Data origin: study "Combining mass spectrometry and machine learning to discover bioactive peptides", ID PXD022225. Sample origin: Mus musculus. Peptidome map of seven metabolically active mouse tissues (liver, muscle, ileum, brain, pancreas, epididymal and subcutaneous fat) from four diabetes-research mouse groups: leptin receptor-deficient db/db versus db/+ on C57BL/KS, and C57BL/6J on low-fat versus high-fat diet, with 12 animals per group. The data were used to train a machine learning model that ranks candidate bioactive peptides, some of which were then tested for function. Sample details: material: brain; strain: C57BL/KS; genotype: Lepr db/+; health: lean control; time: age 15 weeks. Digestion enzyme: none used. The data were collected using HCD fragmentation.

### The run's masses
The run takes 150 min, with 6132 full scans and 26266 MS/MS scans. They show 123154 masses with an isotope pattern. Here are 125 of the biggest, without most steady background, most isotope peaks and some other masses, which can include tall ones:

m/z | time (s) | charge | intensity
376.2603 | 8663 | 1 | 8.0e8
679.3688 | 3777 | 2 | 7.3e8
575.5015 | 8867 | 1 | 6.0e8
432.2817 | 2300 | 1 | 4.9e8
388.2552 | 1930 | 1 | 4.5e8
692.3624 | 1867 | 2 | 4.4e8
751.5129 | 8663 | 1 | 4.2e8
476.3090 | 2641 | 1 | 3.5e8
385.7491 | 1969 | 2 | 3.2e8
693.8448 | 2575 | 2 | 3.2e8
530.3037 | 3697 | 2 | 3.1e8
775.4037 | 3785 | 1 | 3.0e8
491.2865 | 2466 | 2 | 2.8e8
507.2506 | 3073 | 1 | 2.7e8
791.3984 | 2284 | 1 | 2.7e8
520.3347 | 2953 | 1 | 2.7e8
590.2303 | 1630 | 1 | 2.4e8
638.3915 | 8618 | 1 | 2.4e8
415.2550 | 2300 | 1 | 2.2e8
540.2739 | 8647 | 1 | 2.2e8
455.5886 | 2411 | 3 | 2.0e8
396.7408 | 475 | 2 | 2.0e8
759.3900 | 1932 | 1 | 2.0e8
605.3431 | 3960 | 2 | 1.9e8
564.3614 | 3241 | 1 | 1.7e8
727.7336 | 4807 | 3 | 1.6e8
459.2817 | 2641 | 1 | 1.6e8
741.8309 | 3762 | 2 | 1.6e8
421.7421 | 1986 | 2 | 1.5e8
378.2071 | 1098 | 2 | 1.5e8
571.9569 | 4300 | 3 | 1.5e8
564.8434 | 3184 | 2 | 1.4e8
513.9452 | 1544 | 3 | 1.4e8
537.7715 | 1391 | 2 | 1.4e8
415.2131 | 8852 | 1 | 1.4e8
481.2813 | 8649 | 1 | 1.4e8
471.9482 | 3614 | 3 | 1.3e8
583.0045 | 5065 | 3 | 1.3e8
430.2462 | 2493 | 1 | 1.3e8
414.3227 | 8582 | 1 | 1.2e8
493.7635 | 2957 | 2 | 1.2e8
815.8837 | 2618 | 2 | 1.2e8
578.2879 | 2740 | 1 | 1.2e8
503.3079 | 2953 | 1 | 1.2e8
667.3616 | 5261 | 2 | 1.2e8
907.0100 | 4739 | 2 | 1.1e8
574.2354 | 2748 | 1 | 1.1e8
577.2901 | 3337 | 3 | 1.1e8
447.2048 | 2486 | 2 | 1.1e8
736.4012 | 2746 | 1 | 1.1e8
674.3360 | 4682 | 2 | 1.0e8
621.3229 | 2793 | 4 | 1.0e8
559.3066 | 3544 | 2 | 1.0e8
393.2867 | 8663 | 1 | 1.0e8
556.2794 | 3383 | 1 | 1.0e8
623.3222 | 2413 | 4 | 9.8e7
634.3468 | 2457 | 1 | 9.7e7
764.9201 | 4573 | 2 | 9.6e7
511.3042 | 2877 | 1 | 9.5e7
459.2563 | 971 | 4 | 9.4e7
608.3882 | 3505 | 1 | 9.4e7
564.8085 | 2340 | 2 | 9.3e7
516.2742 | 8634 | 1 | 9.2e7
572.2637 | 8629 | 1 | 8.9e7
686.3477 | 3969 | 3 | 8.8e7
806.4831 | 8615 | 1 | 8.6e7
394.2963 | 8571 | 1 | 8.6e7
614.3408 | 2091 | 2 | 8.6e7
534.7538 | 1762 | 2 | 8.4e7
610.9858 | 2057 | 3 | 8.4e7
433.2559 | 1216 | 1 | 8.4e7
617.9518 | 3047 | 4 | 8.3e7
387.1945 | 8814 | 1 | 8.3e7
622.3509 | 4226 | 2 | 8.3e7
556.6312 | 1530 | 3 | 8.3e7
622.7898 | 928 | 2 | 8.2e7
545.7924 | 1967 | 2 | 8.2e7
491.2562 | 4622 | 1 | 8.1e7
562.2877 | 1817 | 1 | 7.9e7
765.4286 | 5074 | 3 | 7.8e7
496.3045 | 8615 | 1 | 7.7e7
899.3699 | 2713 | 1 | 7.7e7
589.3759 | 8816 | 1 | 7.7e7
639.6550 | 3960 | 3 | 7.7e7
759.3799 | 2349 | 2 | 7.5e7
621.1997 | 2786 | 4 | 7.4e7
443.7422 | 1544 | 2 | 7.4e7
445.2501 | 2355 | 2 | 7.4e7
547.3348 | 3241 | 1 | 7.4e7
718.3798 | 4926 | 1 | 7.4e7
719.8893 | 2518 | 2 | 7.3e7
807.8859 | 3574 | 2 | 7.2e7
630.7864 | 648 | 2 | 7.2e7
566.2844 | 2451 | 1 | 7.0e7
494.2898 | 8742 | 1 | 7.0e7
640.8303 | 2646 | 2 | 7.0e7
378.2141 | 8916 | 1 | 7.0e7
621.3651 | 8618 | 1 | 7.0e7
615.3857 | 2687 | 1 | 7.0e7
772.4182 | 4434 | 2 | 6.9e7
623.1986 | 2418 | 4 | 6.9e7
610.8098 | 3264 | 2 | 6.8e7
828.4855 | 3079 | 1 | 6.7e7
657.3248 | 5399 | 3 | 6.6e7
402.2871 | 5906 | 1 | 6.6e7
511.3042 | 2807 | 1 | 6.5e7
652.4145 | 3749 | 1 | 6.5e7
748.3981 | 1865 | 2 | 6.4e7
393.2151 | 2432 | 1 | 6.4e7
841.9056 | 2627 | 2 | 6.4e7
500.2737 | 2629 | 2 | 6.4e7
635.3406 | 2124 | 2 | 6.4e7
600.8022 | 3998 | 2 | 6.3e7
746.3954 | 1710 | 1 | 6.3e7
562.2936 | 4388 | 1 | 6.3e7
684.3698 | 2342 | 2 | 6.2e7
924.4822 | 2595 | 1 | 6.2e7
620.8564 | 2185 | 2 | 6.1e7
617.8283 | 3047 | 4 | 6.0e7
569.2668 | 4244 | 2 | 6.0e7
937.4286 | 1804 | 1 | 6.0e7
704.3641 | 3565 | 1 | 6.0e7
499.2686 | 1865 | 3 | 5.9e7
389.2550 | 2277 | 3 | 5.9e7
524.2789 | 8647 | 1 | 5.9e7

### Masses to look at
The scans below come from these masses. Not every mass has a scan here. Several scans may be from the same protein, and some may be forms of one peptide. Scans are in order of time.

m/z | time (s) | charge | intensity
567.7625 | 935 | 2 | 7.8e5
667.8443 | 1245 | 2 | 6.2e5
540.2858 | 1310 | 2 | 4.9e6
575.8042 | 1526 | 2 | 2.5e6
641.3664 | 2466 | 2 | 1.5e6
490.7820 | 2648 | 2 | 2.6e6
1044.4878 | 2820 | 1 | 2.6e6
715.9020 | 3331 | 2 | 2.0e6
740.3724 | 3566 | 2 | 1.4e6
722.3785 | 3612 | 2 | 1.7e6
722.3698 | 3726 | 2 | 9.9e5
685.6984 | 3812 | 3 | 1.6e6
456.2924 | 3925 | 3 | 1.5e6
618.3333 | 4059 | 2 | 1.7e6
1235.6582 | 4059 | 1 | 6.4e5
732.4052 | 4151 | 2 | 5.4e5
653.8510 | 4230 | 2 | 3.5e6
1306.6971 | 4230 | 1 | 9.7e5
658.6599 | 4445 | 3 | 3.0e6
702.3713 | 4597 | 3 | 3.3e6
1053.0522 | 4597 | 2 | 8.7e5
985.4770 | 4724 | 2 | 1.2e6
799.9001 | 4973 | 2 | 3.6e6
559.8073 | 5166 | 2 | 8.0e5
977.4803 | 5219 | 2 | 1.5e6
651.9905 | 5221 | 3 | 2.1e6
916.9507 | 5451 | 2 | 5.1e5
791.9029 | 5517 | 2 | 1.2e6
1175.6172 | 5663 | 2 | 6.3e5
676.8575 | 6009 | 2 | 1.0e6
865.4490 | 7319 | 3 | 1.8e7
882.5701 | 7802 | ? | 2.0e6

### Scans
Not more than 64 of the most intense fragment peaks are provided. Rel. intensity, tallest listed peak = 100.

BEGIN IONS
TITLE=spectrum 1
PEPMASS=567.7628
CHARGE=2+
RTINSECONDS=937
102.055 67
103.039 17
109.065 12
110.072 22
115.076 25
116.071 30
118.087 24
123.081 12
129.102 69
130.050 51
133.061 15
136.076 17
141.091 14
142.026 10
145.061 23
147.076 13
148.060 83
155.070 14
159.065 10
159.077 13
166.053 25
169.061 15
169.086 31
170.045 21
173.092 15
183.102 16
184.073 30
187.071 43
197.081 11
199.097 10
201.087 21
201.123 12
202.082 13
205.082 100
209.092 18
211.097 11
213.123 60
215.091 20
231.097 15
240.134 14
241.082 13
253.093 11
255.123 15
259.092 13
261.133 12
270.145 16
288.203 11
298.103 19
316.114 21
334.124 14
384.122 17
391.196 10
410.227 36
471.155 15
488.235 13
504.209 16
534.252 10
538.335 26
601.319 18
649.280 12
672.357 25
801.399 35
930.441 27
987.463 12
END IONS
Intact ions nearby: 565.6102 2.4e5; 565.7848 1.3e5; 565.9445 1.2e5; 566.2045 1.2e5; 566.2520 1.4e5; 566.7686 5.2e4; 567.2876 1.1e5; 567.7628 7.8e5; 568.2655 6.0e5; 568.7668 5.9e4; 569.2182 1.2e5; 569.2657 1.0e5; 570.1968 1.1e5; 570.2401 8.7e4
Top candidate: KETELAEEGE
Confidence in the match: 99%
Other contenders: n/a
Protein: Band 4.1-like protein 2 (Epb41l2, O70318)
Peaks accounted for: E immonium (102.055), y(1)-H2O (130.050), y(1) (148.060), y(2)-H2O (187.071), y(2) (205.082), b(2)-H2O (240.134), y(3)-H2O (316.114), y(3) (334.124), b(4) (488.235), b(5) (601.319), b(6) (672.357), b(7) (801.399), b(8) (930.441), b(9) (987.463)

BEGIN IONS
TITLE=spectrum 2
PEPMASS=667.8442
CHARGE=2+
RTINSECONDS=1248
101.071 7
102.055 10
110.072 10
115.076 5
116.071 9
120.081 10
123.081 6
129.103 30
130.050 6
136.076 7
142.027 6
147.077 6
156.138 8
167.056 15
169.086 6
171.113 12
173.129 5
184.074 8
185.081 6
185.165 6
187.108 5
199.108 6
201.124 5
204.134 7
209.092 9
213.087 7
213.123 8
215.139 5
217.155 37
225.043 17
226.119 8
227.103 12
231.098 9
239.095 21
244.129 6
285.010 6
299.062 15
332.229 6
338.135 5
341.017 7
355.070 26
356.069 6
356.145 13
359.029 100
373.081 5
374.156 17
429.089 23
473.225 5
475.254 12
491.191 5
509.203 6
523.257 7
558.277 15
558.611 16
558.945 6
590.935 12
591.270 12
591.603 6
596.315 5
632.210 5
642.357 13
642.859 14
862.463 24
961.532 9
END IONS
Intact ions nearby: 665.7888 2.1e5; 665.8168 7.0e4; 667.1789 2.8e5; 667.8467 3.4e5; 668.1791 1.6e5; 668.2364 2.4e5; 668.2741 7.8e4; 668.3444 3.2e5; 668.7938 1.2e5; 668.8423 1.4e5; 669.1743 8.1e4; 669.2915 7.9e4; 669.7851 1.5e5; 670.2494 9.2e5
Top candidate: [Acetyl]-TTEVGSASEVKKG
Confidence in the match: 90%
Other contenders: n/a
Protein: Band 4.1-like protein 2 (Epb41l2, O70318)
Peaks accounted for: E immonium (102.055), a(1) (116.071), y(2)-NH3 (187.108), y(2) (204.134), b(2)-H2O (227.103), y(3) (332.229), b(3)-H2O (356.145), b(3) (374.156), b(4) (473.225), y(12)^2 (596.315), y(9) (862.463), y(10) (961.532)

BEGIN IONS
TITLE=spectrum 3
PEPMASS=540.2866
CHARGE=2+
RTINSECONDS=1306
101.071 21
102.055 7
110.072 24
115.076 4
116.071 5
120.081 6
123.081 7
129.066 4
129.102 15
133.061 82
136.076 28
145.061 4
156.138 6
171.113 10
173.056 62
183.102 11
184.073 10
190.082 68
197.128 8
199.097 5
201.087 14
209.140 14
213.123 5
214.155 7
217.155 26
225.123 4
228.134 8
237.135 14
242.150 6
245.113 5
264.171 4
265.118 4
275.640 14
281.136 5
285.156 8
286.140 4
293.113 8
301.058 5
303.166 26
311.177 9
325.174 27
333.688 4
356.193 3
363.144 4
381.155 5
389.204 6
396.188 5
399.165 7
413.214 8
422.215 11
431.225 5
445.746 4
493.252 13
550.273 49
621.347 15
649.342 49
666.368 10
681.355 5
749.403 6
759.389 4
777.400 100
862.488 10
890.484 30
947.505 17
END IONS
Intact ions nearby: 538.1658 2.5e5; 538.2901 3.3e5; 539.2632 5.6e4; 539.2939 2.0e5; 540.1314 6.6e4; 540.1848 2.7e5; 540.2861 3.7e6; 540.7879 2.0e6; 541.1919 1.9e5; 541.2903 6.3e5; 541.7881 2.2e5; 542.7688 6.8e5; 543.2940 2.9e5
Top candidate: HVGQAGVQIGN
Confidence in the match: 99%
Other contenders: n/a
Protein: Tubulin alpha-1A chain (Tuba1a, P68369) (or a close relative)
Peaks accounted for: Q immonium (101.071), H immonium (110.072), internal AG (129.066), y(1) (133.061), internal IG (171.113), y(2)-NH3 (173.056), y(2) (190.082), a(2) (209.140), internal QI-CO (214.155), internal VQ (228.134), b(2) (237.135), internal QI (242.150), b(6)^2 (275.640), y(3)-H2O (285.156), y(3)-NH3 (286.140), y(3) (303.166), b(7)^2 (325.174), internal VGQA (356.193), b(8)^2 (389.204), y(4)-H2O (413.214), b(4) (422.215), y(4) (431.225), b(9)^2 (445.746), b(5) (493.252), b(6) (550.273), a(7) (621.347), b(7) (649.342), a(8) (749.403), b(8)-H2O (759.389), b(8) (777.400), a(9) (862.488), b(9) (890.484), b(10) (947.505)

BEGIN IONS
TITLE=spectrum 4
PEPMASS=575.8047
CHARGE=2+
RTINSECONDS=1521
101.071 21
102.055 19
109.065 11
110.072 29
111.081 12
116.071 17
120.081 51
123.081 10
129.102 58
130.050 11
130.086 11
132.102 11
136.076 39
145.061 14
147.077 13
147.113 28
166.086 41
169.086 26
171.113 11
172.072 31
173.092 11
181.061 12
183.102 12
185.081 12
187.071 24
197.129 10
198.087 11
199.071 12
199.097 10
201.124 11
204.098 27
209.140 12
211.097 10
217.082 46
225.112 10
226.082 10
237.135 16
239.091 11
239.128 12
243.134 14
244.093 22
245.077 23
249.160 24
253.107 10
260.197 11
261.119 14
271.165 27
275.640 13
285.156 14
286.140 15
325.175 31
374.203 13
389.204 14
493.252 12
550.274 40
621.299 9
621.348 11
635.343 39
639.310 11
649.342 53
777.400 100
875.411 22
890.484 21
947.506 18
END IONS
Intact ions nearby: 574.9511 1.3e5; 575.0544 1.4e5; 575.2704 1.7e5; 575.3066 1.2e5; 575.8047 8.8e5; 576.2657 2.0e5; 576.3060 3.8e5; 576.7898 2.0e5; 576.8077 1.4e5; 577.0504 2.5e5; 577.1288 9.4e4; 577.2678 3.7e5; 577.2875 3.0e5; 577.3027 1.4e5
Against scan 3, the neutral mass is about 71.04 Da heavier. Shared peaks include that scan's b(6), b(6)^2, b(7), b(7)^2, b(8), b(8)^2, b(9) and b(10). Shifted by that mass: scan 3's y(1) to 204.098 (y(2) here), y(2) to 261.119 (y(3) here), y(3) to 374.203 (y(4) here).
Top candidate: HVGQAGVQIGNA
Confidence in the match: 99%
Other contenders: n/a
Protein: Tubulin alpha-1A chain (Tuba1a, P68369) (or a close relative)
Peaks accounted for: Q immonium (101.071), H immonium (110.072), y(2)-NH3 (187.071), y(2) (204.098), a(2) (209.140), b(2) (237.135), y(3)-NH3 (244.093), y(3) (261.119), b(6)^2 (275.640), internal VGQ (285.156), b(7)^2 (325.175), y(4) (374.203), b(8)^2 (389.204), b(5) (493.252), b(6) (550.274), a(7) (621.348), b(7) (649.342), b(8) (777.400), b(9) (890.484), b(10) (947.506)

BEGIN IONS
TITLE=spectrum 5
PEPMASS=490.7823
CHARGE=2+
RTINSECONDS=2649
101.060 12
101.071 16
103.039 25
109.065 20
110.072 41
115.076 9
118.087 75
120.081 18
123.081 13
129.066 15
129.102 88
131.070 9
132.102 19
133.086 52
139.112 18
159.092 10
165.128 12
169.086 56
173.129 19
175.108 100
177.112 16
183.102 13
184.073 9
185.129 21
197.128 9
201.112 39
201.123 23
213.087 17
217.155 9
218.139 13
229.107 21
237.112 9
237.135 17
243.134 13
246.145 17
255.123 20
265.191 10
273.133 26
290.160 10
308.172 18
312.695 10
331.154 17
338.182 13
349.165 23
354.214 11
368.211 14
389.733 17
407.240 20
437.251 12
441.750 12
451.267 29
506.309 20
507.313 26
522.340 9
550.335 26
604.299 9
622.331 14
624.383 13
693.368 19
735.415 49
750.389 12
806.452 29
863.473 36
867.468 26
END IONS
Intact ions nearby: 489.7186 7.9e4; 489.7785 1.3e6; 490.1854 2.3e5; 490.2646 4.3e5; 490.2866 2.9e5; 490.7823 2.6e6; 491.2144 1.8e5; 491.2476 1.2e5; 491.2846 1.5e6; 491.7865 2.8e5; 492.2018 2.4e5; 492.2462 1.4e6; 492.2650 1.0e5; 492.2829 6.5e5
Top candidate: ISIHVGQAGV
Confidence in the match: 99%
Other contenders: n/a
Protein: Tubulin alpha-1A chain (Tuba1a, P68369) (or a close relative)
Peaks accounted for: Q immonium (101.071), H immonium (110.072), y(1) (118.087), a(2) (173.129), y(2) (175.108), b(2) (201.123), y(3) (246.145), internal SIH (338.182), b(7)^2 (368.211), internal IHVG (407.240), internal SIHV (437.251), b(4) (451.267), a(5) (522.340), b(5) (550.335), b(7) (735.415), b(8) (806.452), b(9) (863.473), y(9) (867.468)

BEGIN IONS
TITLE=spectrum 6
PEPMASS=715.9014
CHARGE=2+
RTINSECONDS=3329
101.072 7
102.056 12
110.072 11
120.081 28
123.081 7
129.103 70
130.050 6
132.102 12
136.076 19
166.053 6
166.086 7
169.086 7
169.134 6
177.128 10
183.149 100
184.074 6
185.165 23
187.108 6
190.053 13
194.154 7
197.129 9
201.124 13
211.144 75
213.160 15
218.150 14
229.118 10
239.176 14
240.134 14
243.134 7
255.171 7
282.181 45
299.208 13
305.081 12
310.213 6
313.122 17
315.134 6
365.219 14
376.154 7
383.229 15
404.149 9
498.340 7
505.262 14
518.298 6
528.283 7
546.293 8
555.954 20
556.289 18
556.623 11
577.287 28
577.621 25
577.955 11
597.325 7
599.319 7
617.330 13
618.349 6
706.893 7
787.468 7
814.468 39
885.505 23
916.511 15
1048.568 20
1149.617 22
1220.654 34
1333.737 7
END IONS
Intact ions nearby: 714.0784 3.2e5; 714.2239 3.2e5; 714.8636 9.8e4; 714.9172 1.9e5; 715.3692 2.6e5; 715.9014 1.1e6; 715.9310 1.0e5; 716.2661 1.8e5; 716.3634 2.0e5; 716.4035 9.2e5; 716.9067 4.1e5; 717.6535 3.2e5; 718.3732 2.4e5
Top candidate: PLATYAPVISAEKA
Confidence in the match: 99%
Other contenders: n/a
Protein: Tubulin alpha-1A chain (Tuba1a, P68369) (or a close relative)
Peaks accounted for: E immonium (102.056), Y immonium (136.076), internal PV-CO (169.134), a(2) (183.149), internal VI-CO (185.165), internal PV (197.129), y(2)-NH3 (201.124), b(2) (211.144), internal VI (213.160), y(2) (218.150), b(3) (282.181), internal PVI (310.213), b(4)-H2O (365.219), b(4) (383.229), y(5) (505.262), a(5) (518.298), b(5)-H2O (528.283), b(5) (546.293), internal PVISAE (597.325), b(6)-H2O (599.319), b(6) (617.330), y(6) (618.349), parent-H2O^2 (706.893), y(8) (814.468), y(9) (885.505), y(10) (1048.568), y(11) (1149.617), y(12) (1220.654), y(13) (1333.737)

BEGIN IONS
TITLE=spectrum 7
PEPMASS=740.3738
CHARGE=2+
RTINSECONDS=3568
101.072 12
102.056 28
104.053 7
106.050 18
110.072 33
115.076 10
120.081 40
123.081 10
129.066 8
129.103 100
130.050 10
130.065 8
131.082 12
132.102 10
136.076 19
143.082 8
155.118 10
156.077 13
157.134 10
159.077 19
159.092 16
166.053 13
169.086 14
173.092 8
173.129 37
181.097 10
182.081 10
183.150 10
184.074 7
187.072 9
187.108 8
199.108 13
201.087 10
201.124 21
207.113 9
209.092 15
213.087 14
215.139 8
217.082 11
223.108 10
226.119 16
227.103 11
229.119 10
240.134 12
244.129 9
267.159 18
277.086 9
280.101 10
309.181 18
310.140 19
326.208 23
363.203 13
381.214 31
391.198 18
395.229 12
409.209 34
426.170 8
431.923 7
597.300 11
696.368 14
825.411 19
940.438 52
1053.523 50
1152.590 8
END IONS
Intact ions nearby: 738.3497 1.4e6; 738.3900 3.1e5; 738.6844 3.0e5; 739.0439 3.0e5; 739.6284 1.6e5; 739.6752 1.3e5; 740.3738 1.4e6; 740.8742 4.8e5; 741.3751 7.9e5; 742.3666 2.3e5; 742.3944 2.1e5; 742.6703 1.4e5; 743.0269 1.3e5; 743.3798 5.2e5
Top candidate: EPTVIDEVRTGTY
Confidence in the match: 99%
Other contenders: n/a
Protein: Tubulin alpha-1A chain (Tuba1a, P68369) (or a close relative)
Peaks accounted for: a(1) (102.056), Y immonium (136.076), y(1) (182.081), a(2) (199.108), b(2)-H2O (209.092), b(2) (227.103), b(3)-H2O (310.140), b(4)-H2O (409.209), y(5) (597.300), y(6) (696.368), y(7) (825.411), y(8) (940.438), y(9) (1053.523), y(10) (1152.590)

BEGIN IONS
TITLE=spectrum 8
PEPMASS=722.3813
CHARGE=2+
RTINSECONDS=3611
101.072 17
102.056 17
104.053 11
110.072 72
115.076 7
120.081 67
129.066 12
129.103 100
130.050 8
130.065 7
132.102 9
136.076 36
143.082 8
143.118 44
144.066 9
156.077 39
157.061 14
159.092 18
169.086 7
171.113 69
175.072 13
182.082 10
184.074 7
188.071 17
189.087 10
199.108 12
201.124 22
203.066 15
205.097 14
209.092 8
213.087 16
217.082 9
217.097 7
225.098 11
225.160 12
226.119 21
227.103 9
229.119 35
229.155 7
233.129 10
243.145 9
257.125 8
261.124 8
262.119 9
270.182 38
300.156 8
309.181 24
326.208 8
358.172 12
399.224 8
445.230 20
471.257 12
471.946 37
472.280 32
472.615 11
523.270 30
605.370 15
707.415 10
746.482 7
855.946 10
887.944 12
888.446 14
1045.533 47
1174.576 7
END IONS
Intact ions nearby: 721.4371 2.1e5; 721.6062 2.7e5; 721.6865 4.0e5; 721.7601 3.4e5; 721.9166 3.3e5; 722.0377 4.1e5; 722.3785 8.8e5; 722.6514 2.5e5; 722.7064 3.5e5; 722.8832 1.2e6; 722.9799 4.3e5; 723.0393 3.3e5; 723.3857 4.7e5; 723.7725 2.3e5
Top candidate: AVVEPYNSILTTH
Confidence in the match: 99%
Other contenders: n/a
Protein: Tubulin alpha-1A chain (Tuba1a, P68369) (or a close relative)
Peaks accounted for: E immonium (102.056), H immonium (110.072), Y immonium (136.076), a(2) (143.118), y(1) (156.077), b(2) (171.113), y(2) (257.125), b(3) (270.182), y(3) (358.172), b(4) (399.224), y(4) (471.257), y(9)^2 (523.270), y(9) (1045.533), y(10) (1174.576)

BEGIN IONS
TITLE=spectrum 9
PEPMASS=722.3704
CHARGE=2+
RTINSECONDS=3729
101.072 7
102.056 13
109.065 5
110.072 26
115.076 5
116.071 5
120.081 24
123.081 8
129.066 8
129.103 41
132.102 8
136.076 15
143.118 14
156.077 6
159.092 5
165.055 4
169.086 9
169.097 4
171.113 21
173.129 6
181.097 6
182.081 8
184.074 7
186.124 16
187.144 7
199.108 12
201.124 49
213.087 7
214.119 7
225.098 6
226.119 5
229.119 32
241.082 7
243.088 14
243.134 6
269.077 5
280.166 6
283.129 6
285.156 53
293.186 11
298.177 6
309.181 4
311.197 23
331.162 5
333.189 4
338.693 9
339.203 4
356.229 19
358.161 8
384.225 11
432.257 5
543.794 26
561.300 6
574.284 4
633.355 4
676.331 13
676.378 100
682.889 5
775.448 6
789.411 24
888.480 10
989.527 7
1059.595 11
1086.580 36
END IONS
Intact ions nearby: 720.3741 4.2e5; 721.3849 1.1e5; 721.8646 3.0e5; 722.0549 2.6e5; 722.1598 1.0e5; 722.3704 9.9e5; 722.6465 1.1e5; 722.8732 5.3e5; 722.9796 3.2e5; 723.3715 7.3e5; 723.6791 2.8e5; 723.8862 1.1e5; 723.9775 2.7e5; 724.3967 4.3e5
Top candidate: DLEPTVIDEVRTG
Confidence in the match: 99%
Other contenders: n/a
Protein: Tubulin alpha-1A chain (Tuba1a, P68369) (or a close relative)
Peaks accounted for: E immonium (102.056), a(2) (201.124), b(2) (229.119), internal PTV-H2O (280.166), internal PTV (298.177), y(3) (333.189), b(3) (358.161), y(4) (432.257), y(10)^2 (543.794), y(5) (561.300), y(6) (676.331), y(7) (789.411), y(8) (888.480), y(9) (989.527), y(10) (1086.580)

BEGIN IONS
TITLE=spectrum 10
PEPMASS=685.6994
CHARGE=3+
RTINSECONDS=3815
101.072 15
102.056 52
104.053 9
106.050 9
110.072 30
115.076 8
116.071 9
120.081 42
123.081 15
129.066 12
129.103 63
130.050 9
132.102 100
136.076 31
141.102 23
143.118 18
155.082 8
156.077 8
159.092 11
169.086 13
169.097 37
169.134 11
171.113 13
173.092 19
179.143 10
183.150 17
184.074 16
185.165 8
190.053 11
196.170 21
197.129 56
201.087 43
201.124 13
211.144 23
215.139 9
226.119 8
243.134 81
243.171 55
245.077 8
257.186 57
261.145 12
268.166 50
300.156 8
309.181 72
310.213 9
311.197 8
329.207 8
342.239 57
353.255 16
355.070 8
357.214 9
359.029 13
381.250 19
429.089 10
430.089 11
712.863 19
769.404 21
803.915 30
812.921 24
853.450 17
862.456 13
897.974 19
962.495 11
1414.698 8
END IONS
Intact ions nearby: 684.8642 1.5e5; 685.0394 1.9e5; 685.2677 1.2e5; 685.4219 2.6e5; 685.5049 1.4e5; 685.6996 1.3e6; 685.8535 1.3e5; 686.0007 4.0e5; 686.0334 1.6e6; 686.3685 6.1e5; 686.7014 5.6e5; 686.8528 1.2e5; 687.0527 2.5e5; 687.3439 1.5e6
Top candidate: APVISAEKAYHEQLSVAEI
Confidence in the match: 99%
Other contenders: n/a
Protein: Tubulin alpha-1A chain (Tuba1a, P68369) (or a close relative)
Peaks accounted for: Q immonium (101.072), E immonium (102.056), H immonium (110.072), y(1) (132.102), Y immonium (136.076), a(2) (141.102), b(2) (169.097), y(2)-H2O (243.134), y(2) (261.145), b(3) (268.166), internal VAE (300.156), internal PVI (310.213), a(4) (353.255), b(4) (381.250), b(13)^2 (712.863), b(14)^2 (769.404), b(15)-H2O^2 (803.915), b(15)^2 (812.921), b(16)-H2O^2 (853.450), b(16)^2 (862.456), b(17)^2 (897.974), b(18)^2 (962.495)

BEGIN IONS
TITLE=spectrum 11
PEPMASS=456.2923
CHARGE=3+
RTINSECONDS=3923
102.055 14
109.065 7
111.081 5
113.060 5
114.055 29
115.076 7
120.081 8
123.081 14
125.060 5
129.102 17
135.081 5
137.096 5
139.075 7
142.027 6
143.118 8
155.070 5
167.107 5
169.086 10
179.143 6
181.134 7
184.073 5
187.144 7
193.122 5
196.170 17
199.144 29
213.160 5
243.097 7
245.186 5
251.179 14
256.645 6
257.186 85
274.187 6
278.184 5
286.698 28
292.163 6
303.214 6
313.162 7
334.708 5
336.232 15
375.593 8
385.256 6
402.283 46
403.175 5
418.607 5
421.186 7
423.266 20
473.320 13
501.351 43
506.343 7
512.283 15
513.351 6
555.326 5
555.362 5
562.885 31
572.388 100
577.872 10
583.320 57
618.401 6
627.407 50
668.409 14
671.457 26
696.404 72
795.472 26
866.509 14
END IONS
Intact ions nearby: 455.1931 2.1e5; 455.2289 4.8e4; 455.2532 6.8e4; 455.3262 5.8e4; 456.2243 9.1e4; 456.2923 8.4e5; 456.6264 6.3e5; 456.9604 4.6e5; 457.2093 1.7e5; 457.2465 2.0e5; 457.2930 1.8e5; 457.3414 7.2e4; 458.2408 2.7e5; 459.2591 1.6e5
Top candidate: [Acetyl]-AELRALVAVKRV
Confidence in the match: 99%
Other contenders: n/a
Protein: Electron transfer flavoprotein subunit beta (Etfb, Q9DCW4)
Peaks accounted for: E immonium (102.055), b(1) (114.055), internal LV (213.160), b(2) (243.097), y(4)^2 (251.179), b(4)^2 (256.645), y(2) (274.187), y(5)-NH3^2 (278.184), y(5)^2 (286.698), b(5)^2 (292.163), y(6)^2 (336.232), y(10)^3 (375.593), y(3)-NH3 (385.256), y(3) (402.283), y(11)^3 (418.607), y(4) (501.351), y(9)^2 (506.343), b(4) (512.283), a(5) (555.326), y(5)-NH3 (555.362), y(10)^2 (562.885), y(5) (572.388), b(5) (583.320), y(11)-H2O^2 (618.401), y(11)^2 (627.407), a(6) (668.409), y(6) (671.457), b(6) (696.404), b(7) (795.472), b(8) (866.509)

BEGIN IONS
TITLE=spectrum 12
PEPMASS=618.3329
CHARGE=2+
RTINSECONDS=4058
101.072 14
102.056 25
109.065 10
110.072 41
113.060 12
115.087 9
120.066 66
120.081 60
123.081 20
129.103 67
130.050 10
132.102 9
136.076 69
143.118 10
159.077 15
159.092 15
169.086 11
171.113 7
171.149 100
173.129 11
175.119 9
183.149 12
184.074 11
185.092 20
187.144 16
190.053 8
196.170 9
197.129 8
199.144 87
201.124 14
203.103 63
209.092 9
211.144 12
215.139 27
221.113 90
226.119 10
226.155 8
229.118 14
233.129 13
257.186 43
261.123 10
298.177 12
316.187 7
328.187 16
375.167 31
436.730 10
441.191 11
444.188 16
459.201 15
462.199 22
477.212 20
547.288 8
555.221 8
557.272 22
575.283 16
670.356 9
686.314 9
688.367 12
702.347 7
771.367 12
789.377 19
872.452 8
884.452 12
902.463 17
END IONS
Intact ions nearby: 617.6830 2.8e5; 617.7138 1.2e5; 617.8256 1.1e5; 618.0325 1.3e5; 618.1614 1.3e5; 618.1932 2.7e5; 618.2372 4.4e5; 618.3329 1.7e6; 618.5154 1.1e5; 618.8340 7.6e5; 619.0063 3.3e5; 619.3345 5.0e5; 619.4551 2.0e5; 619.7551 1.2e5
Top candidate: VVEPYNSILTT
Confidence in the match: 98%
Other contenders: n/a
Protein: Tubulin alpha-1A chain (Tuba1a, P68369) (or a close relative)
Peaks accounted for: y(1)-H2O (102.056), y(1) (120.066), Y immonium (136.076), a(2) (171.149), internal SI-CO (173.129), internal LT-CO (187.144), internal LT-H2O (197.129), b(2) (199.144), internal SI (201.124), y(2)-H2O (203.103), internal LT (215.139), y(2) (221.113), internal VE (229.118), internal PY-CO (233.129), internal PY (261.123), y(3)-H2O (316.187), b(3) (328.187), internal PYN (375.167), internal PYNS (462.199), internal PYNSI (575.283), internal PYNSIL (688.367), b(6) (702.347), b(7)-H2O (771.367), b(7) (789.377), b(8)-H2O (884.452), b(8) (902.463)

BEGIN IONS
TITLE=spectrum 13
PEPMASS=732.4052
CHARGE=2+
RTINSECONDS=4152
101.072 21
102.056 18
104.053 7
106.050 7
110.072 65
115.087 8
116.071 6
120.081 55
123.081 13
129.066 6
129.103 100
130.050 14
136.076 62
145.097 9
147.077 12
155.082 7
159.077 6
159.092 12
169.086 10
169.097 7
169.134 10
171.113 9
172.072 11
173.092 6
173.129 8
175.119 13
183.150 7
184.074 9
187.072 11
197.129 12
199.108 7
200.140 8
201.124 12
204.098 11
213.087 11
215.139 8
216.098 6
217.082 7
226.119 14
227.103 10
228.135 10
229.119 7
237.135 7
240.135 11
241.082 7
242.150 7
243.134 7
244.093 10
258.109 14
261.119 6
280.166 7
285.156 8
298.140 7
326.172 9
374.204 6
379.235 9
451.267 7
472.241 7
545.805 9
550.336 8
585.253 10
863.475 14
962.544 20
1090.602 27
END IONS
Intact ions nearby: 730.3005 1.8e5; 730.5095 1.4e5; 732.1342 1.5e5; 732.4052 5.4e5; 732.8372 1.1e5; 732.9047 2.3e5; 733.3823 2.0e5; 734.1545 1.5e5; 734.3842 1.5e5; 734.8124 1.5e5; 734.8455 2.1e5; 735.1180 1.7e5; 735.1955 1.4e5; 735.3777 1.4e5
Relative to scan 4, the neutral mass is about 313.20 Da heavier. Recurring here: that scan's y(2), y(3) and y(4). Moved by the same mass, divided by the ion's charge: that scan's b(2) to 550.336 (b(5) here), b(6) to 863.475 (b(9) here), b(7) to 962.544 (b(10) here), b(8) to 1090.602 (b(11) here), b(8)^2 to 545.805 (b(11)^2 here).
Top candidate: ISIHVGQAGVQIGNA
Confidence in the match: 99%
Other contenders: n/a
Protein: Tubulin alpha-1A chain (Tuba1a, P68369) (or a close relative)
Peaks accounted for: Q immonium (101.072), H immonium (110.072), a(2) (173.129), y(2)-NH3 (187.072), b(2) (201.124), y(2) (204.098), internal AGV (228.135), y(3)-NH3 (244.093), y(3) (261.119), internal VGQ (285.156), y(4) (374.204), b(4) (451.267), b(11)^2 (545.805), b(5) (550.336), b(9) (863.475), b(10) (962.544), b(11) (1090.602)

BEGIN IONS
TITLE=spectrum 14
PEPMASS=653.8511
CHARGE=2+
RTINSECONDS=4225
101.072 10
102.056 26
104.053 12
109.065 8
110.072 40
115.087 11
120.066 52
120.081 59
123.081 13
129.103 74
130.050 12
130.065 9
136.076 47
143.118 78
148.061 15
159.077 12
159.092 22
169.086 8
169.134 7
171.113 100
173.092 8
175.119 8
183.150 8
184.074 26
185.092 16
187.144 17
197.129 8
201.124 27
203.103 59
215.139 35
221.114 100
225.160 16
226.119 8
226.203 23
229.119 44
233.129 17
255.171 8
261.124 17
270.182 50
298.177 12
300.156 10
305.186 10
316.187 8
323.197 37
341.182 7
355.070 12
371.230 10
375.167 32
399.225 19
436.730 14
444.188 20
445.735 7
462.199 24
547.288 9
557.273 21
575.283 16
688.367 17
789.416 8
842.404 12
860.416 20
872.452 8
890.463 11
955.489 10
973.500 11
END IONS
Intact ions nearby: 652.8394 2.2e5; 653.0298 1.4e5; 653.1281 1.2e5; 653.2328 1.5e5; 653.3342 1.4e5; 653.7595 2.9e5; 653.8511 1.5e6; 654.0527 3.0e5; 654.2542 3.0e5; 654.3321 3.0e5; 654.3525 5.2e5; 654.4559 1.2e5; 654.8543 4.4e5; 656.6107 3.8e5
Compared with scan 12, the neutral mass is about 71.04 Da heavier. Shared peaks include scan 12's y(1) and y(2). Moved by the same mass: scan 12's b(2) to 270.182 (b(3) here), b(3) to 399.225 (b(4) here), b(7) to 860.416 (b(8) here), b(8) to 973.500 (b(9) here).
Top candidate: AVVEPYNSILTT
Confidence in the match: 99%
Other contenders: n/a
Protein: Tubulin alpha-1A chain (Tuba1a, P68369) (or a close relative)
Peaks accounted for: y(1)-H2O (102.056), y(1) (120.066), Y immonium (136.076), a(2) (143.118), b(2) (171.113), internal LT-CO (187.144), internal LT-H2O (197.129), internal SI (201.124), y(2)-H2O (203.103), internal LT (215.139), y(2) (221.114), internal VE (229.119), internal PY-CO (233.129), internal PY (261.124), b(3) (270.182), y(3)-H2O (316.187), a(4) (371.230), internal PYN (375.167), b(4) (399.225), internal PYNS (462.199), internal PYNSI (575.283), internal PYNSIL (688.367), b(8)-H2O (842.404), b(8) (860.416), y(8)-H2O (890.463), b(9)-H2O (955.489), b(9) (973.500)

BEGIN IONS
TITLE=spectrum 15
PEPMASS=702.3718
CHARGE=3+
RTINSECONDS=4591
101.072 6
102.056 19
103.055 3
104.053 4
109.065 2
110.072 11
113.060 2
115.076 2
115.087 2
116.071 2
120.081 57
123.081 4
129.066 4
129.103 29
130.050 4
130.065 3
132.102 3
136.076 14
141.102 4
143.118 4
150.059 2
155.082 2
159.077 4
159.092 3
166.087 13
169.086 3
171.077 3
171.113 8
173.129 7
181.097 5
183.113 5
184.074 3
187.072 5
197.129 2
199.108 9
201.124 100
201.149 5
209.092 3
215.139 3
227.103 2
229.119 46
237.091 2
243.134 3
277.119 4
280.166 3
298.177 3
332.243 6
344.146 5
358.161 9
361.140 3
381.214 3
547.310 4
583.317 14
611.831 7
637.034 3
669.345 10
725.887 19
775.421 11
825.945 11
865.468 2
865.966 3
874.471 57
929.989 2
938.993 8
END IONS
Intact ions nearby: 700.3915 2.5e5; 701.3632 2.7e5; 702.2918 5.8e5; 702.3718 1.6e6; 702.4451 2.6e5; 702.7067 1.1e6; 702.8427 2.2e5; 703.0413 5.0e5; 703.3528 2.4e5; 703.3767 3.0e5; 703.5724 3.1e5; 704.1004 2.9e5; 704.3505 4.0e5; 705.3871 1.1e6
Against scan 9, this peptide measures about 661.37 Da heavier. The peaks in common include that scan's b(2) and b(3). Moved by the same mass, divided by the ion's charge: that scan's y(10)^2 to 874.471 (y(15)^2 here).
Top candidate: DLEPTVIDEVRTGTYRQL
Confidence in the match: 99%
Other contenders: n/a
Protein: Tubulin alpha-1A chain (Tuba1a, P68369) (or a close relative)
Peaks accounted for: Q immonium (101.072), E immonium (102.056), y(1) (132.102), Y immonium (136.076), internal TG (159.077), internal PT-CO (171.113), internal PT-H2O (181.097), internal PT (199.108), a(2) (201.124), internal EP-H2O (209.092), internal EP (227.103), b(2) (229.119), y(2)-NH3 (243.134), internal PTV-H2O (280.166), internal PTV (298.177), internal DEV (344.146), b(3) (358.161), y(9)^2 (547.310), y(15)^3 (583.317), y(10)^2 (611.831), y(11)^2 (669.345), y(12)^2 (725.887), y(13)^2 (775.421), y(14)^2 (825.945), y(15)-H2O^2 (865.468), y(15)-NH3^2 (865.966), y(15)^2 (874.471), y(16)-H2O^2 (929.989), y(16)^2 (938.993)

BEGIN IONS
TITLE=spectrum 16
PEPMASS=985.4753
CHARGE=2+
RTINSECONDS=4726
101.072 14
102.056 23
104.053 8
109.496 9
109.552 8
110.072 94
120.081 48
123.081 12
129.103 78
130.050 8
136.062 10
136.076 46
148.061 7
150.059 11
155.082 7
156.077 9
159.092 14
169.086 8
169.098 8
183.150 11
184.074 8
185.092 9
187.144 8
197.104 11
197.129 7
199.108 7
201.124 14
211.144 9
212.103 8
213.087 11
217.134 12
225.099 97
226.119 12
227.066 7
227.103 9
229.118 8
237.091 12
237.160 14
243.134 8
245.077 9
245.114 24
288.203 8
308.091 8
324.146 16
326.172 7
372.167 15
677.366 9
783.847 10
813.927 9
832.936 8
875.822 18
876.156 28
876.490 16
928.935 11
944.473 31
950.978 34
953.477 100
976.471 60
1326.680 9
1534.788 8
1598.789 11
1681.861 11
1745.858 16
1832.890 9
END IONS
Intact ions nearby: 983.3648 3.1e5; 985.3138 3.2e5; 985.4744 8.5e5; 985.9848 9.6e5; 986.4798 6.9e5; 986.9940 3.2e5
Top candidate: HSFGGGTGSGFTSLLM[Oxidation]ERL
Confidence in the match: 90%
Other contenders: n/a
Protein: Tubulin alpha-1A chain (Tuba1a, P68369) (or a close relative)
Peaks accounted for: E immonium (102.056), M immonium (104.053), H immonium (110.072), F immonium (120.081), a(2) (197.104), b(2) (225.099), y(2) (288.203), b(3) (372.167), y(5) (677.366), parent-CH4SO^2 (953.477), parent-H2O^2 (976.471), y(12) (1326.680), y(16)-CH4SO (1534.788), y(16) (1598.789), y(17)-CH4SO (1681.861), y(17) (1745.858), y(18) (1832.890)

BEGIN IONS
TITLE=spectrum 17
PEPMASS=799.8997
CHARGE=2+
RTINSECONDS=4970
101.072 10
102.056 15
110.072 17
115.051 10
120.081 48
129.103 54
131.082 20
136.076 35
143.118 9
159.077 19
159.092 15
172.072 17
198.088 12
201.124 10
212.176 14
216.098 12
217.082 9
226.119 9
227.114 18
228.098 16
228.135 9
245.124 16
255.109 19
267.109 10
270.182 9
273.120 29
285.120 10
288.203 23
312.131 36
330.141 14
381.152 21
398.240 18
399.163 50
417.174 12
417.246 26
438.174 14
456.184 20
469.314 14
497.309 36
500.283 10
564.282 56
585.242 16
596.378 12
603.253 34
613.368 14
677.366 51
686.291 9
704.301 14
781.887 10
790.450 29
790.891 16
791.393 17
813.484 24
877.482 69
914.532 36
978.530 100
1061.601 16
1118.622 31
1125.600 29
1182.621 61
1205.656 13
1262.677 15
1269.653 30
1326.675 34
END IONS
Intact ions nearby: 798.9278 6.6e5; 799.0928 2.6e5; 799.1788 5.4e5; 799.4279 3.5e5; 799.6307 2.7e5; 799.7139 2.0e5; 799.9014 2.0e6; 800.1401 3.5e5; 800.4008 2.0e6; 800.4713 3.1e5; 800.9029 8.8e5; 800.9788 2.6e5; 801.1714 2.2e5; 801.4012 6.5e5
Against scan 16, the neutral mass is about 371.15 Da lighter. The peaks in common include scan 16's y(2), y(5) and y(12).
Top candidate: GGGTGSGFTSLLM[Oxidation]ERL
Confidence in the match: 99%
Other contenders: n/a
Protein: Tubulin alpha-1A chain (Tuba1a, P68369) (or a close relative)
Peaks accounted for: E immonium (102.056), b(2) (115.051), F immonium (120.081), internal GT-CO (131.082), internal GT (159.077), b(3) (172.072), internal GGT-H2O (198.088), internal SL (201.124), internal GGT (216.098), a(4) (245.124), b(4)-H2O (255.109), b(4) (273.120), y(2) (288.203), b(5)-H2O (312.131), b(5) (330.141), b(6)-H2O (399.163), b(6) (417.174), y(3) (417.246), b(7)-H2O (456.184), y(4)-CH4SO (500.283), y(4) (564.282), b(8)-H2O (603.253), y(5)-CH4SO (613.368), y(5) (677.366), b(9)-H2O (704.301), y(6) (790.450), parent-H2O^2 (790.891), parent-H2O^2 iso1 (791.393), y(7)-CH4SO (813.484), y(7) (877.482), y(8)-CH4SO (914.532), y(8) (978.530), y(9)-CH4SO (1061.601), y(10)-CH4SO (1118.622), y(9) (1125.600), y(10) (1182.621), y(11)-CH4SO (1205.656), y(12)-CH4SO (1262.677), y(11) (1269.653), y(12) (1326.675)

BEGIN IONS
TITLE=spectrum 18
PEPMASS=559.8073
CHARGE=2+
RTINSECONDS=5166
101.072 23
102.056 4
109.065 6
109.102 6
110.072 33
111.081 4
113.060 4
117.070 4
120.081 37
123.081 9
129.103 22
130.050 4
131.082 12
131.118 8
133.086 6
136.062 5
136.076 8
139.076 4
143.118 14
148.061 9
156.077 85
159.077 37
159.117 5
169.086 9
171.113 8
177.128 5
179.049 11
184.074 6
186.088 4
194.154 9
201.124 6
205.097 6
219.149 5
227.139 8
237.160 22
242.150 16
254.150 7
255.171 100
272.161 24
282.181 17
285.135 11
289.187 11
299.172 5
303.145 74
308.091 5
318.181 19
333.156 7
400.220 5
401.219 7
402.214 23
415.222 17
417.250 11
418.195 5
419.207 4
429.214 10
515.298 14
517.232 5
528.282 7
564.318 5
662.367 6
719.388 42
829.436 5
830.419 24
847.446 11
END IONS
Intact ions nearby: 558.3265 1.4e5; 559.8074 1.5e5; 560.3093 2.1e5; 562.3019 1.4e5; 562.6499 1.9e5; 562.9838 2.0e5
Top candidate: TGLQGFLVFH
Confidence in the match: 99%
Other contenders: n/a
Protein: Tubulin alpha-1A chain (Tuba1a, P68369) (or a close relative)
Peaks accounted for: Q immonium (101.072), H immonium (110.072), F immonium (120.081), a(2) (131.082), internal GL-CO (143.118), y(1) (156.077), b(2) (159.077), internal GL (171.113), internal QG (186.088), internal GF (205.097), internal LQ (242.150), b(3)-H2O (254.150), b(3) (272.161), y(2)-H2O (285.135), internal GLQ (299.172), y(2) (303.145), internal GFL (318.181), internal QGF (333.156), b(4) (400.220), y(3) (402.214), internal GFLV (417.250), y(4) (515.298), y(5) (662.367), y(6) (719.388), y(7)-NH3 (830.419), y(7) (847.446)

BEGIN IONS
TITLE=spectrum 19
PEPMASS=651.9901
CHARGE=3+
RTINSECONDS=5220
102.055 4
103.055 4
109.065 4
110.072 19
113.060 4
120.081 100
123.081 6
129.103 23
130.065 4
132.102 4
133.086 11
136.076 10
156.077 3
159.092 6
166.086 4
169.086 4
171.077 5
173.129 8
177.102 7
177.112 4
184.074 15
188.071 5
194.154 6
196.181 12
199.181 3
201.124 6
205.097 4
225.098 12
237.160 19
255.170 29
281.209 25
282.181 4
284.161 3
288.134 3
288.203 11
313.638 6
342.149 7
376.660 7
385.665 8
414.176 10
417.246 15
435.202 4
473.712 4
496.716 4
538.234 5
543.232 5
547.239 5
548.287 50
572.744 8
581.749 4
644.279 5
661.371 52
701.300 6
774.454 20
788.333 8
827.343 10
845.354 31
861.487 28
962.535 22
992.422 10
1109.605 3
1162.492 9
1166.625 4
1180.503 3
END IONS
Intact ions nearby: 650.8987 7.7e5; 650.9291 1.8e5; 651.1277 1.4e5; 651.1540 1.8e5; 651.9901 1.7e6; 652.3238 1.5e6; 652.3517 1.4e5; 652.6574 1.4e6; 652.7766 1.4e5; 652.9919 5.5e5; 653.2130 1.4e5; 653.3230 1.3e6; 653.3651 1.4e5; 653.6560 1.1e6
Compared with scan 16, this peptide measures about 15.99 Da lighter. Recurring here: scan 16's b(2) and y(2). Shifted by that mass: scan 16's y(5) to 661.371.
Top candidate: HSFGGGTGSGFTSLLMERL
Confidence in the match: 99%
Other contenders: n/a
Protein: Tubulin alpha-1A chain (Tuba1a, P68369) (or a close relative)
Peaks accounted for: E immonium (102.055), H immonium (110.072), F immonium (120.081), y(1) (132.102), internal SL-CO (173.129), internal FG-CO (177.102), internal SL (201.124), internal FG (205.097), b(2) (225.098), y(2) (288.203), b(7)-H2O^2 (313.638), b(8)-H2O^2 (342.149), b(9)-H2O^2 (385.665), b(10)-H2O^2 (414.176), y(3) (417.246), b(11)^2 (496.716), b(12)-H2O^2 (538.234), b(6) (543.232), b(12)^2 (547.239), y(4) (548.287), b(13)-H2O^2 (581.749), b(7) (644.279), y(5) (661.371), b(8) (701.300), y(6) (774.454), b(9) (788.333), b(10)-H2O (827.343), b(10) (845.354), y(7) (861.487), y(8) (962.535), b(11) (992.422), y(9) (1109.605), b(13)-H2O (1162.492), y(10) (1166.625), b(13) (1180.503)

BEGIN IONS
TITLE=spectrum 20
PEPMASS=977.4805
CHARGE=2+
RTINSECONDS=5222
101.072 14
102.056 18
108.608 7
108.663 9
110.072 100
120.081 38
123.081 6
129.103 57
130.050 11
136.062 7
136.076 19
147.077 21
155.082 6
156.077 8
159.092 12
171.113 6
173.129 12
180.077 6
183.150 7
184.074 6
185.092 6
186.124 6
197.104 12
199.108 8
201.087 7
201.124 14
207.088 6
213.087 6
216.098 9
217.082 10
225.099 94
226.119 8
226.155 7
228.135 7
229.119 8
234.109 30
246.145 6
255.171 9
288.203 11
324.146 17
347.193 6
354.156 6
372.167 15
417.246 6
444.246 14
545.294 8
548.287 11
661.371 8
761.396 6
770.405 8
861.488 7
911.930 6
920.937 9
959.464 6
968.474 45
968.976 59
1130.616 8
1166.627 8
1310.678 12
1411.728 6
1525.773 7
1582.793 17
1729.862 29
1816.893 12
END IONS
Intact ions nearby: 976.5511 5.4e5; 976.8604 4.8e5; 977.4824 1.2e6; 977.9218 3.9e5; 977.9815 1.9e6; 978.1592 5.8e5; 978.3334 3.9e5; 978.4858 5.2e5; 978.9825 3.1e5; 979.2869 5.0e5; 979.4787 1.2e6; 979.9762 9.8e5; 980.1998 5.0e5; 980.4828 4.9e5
The same neutral mass as scan 19, in a different charge state and at about the same time. The peaks in common include that scan's b(2), y(2), y(3), y(4), y(5), y(7) and y(10).
Top candidate: HSFGGGTGSGFTSLLMERL
Confidence in the match: 99%
Other contenders: n/a
Protein: Tubulin alpha-1A chain (Tuba1a, P68369) (or a close relative)
Peaks accounted for: E immonium (102.056), H immonium (110.072), F immonium (120.081), internal SL-CO (173.129), a(2) (197.104), internal SL (201.124), b(2)-H2O (207.088), internal GGT (216.098), b(2) (225.099), y(2) (288.203), b(3)-H2O (354.156), b(3) (372.167), y(3) (417.246), y(4) (548.287), y(5) (661.371), y(7) (861.488), b(18)^2 (911.930), parent-H2O^2 (968.474), parent-NH3^2 (968.976), y(10) (1166.627), y(12) (1310.678), y(13) (1411.728), y(15) (1525.773), y(16) (1582.793), y(17) (1729.862), y(18) (1816.893)

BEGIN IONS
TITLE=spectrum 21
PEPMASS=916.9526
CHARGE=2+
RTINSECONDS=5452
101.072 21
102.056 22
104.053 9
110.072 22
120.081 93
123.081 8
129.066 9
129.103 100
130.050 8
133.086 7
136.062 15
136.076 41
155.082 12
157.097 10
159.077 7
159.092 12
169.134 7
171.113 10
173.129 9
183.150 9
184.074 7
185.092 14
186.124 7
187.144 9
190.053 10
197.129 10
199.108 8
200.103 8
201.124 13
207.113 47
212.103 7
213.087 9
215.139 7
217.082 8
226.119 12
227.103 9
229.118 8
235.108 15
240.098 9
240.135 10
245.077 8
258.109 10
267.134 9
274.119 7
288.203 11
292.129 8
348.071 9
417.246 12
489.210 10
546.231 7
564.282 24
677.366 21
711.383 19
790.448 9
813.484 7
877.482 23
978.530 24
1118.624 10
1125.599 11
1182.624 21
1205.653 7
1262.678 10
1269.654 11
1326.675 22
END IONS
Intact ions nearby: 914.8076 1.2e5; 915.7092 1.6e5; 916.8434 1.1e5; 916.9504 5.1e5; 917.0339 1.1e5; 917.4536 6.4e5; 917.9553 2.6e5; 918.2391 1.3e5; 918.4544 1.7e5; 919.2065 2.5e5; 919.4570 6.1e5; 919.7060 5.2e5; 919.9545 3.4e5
Against scan 16, the neutral mass is about 137.05 Da lighter. The peaks in common include scan 16's y(2), y(5) and y(12).
Top candidate: SFGGGTGSGFTSLLM[Oxidation]ERL
Confidence in the match: 99%
Other contenders: n/a
Protein: Tubulin alpha-1A chain (Tuba1a, P68369) (or a close relative)
Peaks accounted for: E immonium (102.056), M immonium (104.053), F immonium (120.081), a(2) (207.113), b(2) (235.108), b(3)-H2O (274.119), y(2) (288.203), b(3) (292.129), y(3) (417.246), b(6)-H2O (489.210), b(7)-H2O (546.231), y(4) (564.282), y(5) (677.366), y(6) (790.448), y(7)-CH4SO (813.484), y(7) (877.482), y(8) (978.530), y(10)-CH4SO (1118.624), y(9) (1125.599), y(10) (1182.624), y(11)-CH4SO (1205.653), y(12)-CH4SO (1262.678), y(11) (1269.654), y(12) (1326.675)

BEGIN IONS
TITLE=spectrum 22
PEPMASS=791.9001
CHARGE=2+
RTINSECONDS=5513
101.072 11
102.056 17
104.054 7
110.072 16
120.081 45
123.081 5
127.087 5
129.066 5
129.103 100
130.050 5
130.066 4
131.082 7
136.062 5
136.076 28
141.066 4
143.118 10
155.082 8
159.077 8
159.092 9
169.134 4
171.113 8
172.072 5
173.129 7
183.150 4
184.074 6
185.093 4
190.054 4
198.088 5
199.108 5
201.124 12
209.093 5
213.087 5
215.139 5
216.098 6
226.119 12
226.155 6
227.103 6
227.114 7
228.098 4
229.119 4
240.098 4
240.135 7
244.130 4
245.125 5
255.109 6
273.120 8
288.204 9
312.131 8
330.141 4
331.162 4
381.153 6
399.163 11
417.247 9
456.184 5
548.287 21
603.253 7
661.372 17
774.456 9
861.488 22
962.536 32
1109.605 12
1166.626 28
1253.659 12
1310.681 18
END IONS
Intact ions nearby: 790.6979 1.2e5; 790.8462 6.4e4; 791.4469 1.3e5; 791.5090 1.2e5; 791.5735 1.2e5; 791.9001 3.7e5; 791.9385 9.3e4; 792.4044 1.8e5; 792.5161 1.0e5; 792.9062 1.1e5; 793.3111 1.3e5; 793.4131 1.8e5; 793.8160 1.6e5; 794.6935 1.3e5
Compared with scan 17, the neutral mass is about 16.00 Da lighter. Recurring here: that scan's b(3), b(4), b(5), y(2) and y(3). Moved by the same mass: scan 17's y(4) to 548.287, y(5) to 661.372, y(6) to 774.456, y(7) to 861.488, y(8) to 962.536.
Top candidate: GGGTGSGFTSLLMERL
Confidence in the match: 99%
Other contenders: n/a
Protein: Tubulin alpha-1A chain (Tuba1a, P68369) (or a close relative)
Peaks accounted for: E immonium (102.056), M immonium (104.054), F immonium (120.081), internal GT-CO (131.082), internal GT-H2O (141.066), internal GT (159.077), b(3) (172.072), internal SL-CO (173.129), internal GGT-H2O (198.088), internal SL (201.124), internal GGT (216.098), a(4) (245.125), b(4)-H2O (255.109), b(4) (273.120), y(2) (288.204), b(5)-H2O (312.131), b(5) (330.141), b(6)-H2O (399.163), y(3) (417.247), b(7)-H2O (456.184), y(4) (548.287), b(8)-H2O (603.253), y(5) (661.372), y(6) (774.456), y(7) (861.488), y(8) (962.536), y(9) (1109.605), y(10) (1166.626), y(11) (1253.659), y(12) (1310.681)

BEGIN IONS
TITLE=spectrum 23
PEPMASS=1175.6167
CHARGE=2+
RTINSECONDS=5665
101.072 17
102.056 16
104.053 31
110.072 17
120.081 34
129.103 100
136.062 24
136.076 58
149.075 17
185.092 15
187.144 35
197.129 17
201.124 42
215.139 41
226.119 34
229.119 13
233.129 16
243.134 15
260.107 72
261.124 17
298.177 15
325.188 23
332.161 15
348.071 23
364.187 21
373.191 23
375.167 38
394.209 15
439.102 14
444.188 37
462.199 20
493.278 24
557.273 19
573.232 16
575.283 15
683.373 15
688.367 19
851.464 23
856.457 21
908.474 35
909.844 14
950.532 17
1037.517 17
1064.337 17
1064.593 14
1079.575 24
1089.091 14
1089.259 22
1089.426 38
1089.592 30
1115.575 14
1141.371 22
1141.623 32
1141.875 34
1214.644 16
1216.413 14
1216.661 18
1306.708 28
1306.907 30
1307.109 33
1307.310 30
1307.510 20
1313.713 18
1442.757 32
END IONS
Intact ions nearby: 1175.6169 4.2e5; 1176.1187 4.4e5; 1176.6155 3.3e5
Compared with scan 14, this peptide measures about 1043.53 Da heavier. Moved by the same mass: scan 14's b(2) to 1214.644 (b(12) here), b(3) to 1313.713 (b(13) here), b(4) to 1442.757 (b(14) here).
Top candidate: SIYPAPQVSTAVVEPYNSILTT
Confidence in the match: 90%
Other contenders: n/a
Protein: Tubulin alpha-1A chain (Tuba1a, P68369) (or a close relative)
Peaks accounted for: Q immonium (101.072), y(1)-H2O (102.056), Y immonium (136.076), b(2) (201.124), b(3) (364.187), b(8) (856.457), y(8) (908.474), y(9) (1037.517), b(11) (1115.575), b(12) (1214.644), b(13) (1313.713), b(14) (1442.757)

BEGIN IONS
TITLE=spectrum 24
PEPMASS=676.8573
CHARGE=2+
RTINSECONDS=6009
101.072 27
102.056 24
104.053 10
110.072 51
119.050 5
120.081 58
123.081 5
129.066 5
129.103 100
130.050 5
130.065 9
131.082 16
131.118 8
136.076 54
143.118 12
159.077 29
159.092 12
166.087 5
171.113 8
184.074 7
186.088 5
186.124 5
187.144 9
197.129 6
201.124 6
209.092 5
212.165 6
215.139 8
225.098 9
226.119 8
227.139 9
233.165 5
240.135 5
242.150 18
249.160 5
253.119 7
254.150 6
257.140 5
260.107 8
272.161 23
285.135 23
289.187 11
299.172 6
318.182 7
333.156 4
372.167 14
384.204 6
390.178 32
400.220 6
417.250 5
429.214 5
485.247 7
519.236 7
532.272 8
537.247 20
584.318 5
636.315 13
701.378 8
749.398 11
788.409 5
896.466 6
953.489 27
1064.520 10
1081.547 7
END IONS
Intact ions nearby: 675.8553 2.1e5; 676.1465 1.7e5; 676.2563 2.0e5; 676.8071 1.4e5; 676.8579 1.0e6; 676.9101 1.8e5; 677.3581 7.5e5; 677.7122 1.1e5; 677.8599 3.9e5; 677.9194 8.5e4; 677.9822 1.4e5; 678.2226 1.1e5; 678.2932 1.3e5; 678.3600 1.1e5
Relative to scan 18, the neutral mass is about 234.10 Da heavier. The peaks in common include scan 18's b(2), b(3) and b(4). Shifted by that mass: scan 18's y(1) to 390.178 (y(3) here), y(2) to 537.247 (y(4) here), y(3) to 636.315 (y(5) here), y(4) to 749.398 (y(6) here), y(5) to 896.466 (y(7) here).
Top candidate: TGLQGFLVFHSF
Confidence in the match: 99%
Other contenders: n/a
Protein: Tubulin alpha-1A chain (Tuba1a, P68369) (or a close relative)
Peaks accounted for: Q immonium (101.072), H immonium (110.072), F immonium (120.081), a(2) (131.082), internal GL-CO (143.118), b(2) (159.077), y(1) (166.087), internal GL (171.113), internal QG (186.088), internal HS (225.098), internal LQ (242.150), y(2) (253.119), b(3)-H2O (254.150), internal FH-CO (257.140), b(3) (272.161), internal FH (285.135), internal GLQ (299.172), internal GFL (318.182), internal QGF (333.156), y(3)-H2O (372.167), internal VFH (384.204), y(3) (390.178), b(4) (400.220), internal GFLV (417.250), y(4)-H2O (519.236), y(9)-H2O^2 (532.272), y(4) (537.247), y(5) (636.315), y(6) (749.398), y(7) (896.466), y(8) (953.489), y(9)-NH3 (1064.520), y(9) (1081.547)

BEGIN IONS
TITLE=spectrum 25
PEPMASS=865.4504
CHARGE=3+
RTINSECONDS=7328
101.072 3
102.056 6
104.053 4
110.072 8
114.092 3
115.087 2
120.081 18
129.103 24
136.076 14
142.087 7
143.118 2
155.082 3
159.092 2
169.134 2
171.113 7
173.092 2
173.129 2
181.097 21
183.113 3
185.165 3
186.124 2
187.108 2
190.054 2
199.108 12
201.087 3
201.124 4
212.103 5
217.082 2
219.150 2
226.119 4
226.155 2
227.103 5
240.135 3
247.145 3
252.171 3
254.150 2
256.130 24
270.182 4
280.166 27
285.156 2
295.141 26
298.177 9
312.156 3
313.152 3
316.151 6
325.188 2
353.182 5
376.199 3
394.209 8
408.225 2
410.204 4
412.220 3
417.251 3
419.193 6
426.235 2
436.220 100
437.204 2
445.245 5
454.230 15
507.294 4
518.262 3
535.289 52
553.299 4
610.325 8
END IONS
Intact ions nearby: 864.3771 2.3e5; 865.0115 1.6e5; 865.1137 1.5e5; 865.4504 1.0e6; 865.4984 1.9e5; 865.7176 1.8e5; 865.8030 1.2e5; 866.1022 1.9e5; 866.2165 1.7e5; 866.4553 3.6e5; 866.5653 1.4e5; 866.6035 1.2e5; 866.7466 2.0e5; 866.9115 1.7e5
Top candidate: unknown

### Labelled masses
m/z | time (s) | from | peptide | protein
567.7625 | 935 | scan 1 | KETELAEEGE | Epb41l2
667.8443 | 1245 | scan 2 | [Acetyl]-TTEVGSASEVKKG | Epb41l2
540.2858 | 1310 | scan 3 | HVGQAGVQIGN | Tuba1a (or a close relative)
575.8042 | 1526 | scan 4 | HVGQAGVQIGNA | Tuba1a (or a close relative)
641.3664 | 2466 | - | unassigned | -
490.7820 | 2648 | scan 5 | ISIHVGQAGV | Tuba1a (or a close relative)
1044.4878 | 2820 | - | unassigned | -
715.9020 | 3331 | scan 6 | PLATYAPVISAEKA | Tuba1a (or a close relative)
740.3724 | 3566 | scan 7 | EPTVIDEVRTGTY | Tuba1a (or a close relative)
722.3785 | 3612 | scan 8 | AVVEPYNSILTTH | Tuba1a (or a close relative)
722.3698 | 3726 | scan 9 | DLEPTVIDEVRTG | Tuba1a (or a close relative)
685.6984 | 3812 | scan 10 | APVISAEKAYHEQLSVAEI | Tuba1a (or a close relative)
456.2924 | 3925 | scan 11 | [Acetyl]-AELRALVAVKRV | Etfb
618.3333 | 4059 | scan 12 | VVEPYNSILTT | Tuba1a (or a close relative)
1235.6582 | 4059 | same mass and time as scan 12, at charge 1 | VVEPYNSILTT | Tuba1a (or a close relative)
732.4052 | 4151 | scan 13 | ISIHVGQAGVQIGNA | Tuba1a (or a close relative)
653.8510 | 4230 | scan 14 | AVVEPYNSILTT | Tuba1a (or a close relative)
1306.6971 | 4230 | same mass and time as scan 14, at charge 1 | AVVEPYNSILTT | Tuba1a (or a close relative)
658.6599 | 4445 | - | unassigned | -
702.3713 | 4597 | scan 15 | DLEPTVIDEVRTGTYRQL | Tuba1a (or a close relative)
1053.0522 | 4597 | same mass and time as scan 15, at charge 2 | DLEPTVIDEVRTGTYRQL | Tuba1a (or a close relative)
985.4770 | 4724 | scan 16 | HSFGGGTGSGFTSLLM[Oxidation]ERL | Tuba1a (or a close relative)
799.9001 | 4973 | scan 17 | GGGTGSGFTSLLM[Oxidation]ERL | Tuba1a (or a close relative)
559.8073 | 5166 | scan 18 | TGLQGFLVFH | Tuba1a (or a close relative)
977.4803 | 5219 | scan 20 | HSFGGGTGSGFTSLLMERL | Tuba1a (or a close relative)
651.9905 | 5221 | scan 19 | HSFGGGTGSGFTSLLMERL | Tuba1a (or a close relative)
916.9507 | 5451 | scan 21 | SFGGGTGSGFTSLLM[Oxidation]ERL | Tuba1a (or a close relative)
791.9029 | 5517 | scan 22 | GGGTGSGFTSLLMERL | Tuba1a (or a close relative)
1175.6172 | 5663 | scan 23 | SIYPAPQVSTAVVEPYNSILTT | Tuba1a (or a close relative)
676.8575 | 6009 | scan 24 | TGLQGFLVFHSF | Tuba1a (or a close relative)
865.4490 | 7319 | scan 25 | unassigned | -
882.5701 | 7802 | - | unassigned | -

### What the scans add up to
- Scans 1 and 2: 2 peptides of Band 4.1-like protein 2 (Epb41l2, O70318). These scans cover residues 2-14 and 978-987 of its 988 residues.
- Scans 3, 4, 5, 6, 7, 8, 9, 10, 12, 13, 14, 15, 16, 17, 18, 19, 20, 21, 22, 23 and 24: 18 peptides of Tubulin alpha-1A chain (Tuba1a, P68369). These scans cover residues 5-19, 69-86, 130-157, 170-192 and 268-291 of its 451 residues. Each could also come from a close relative.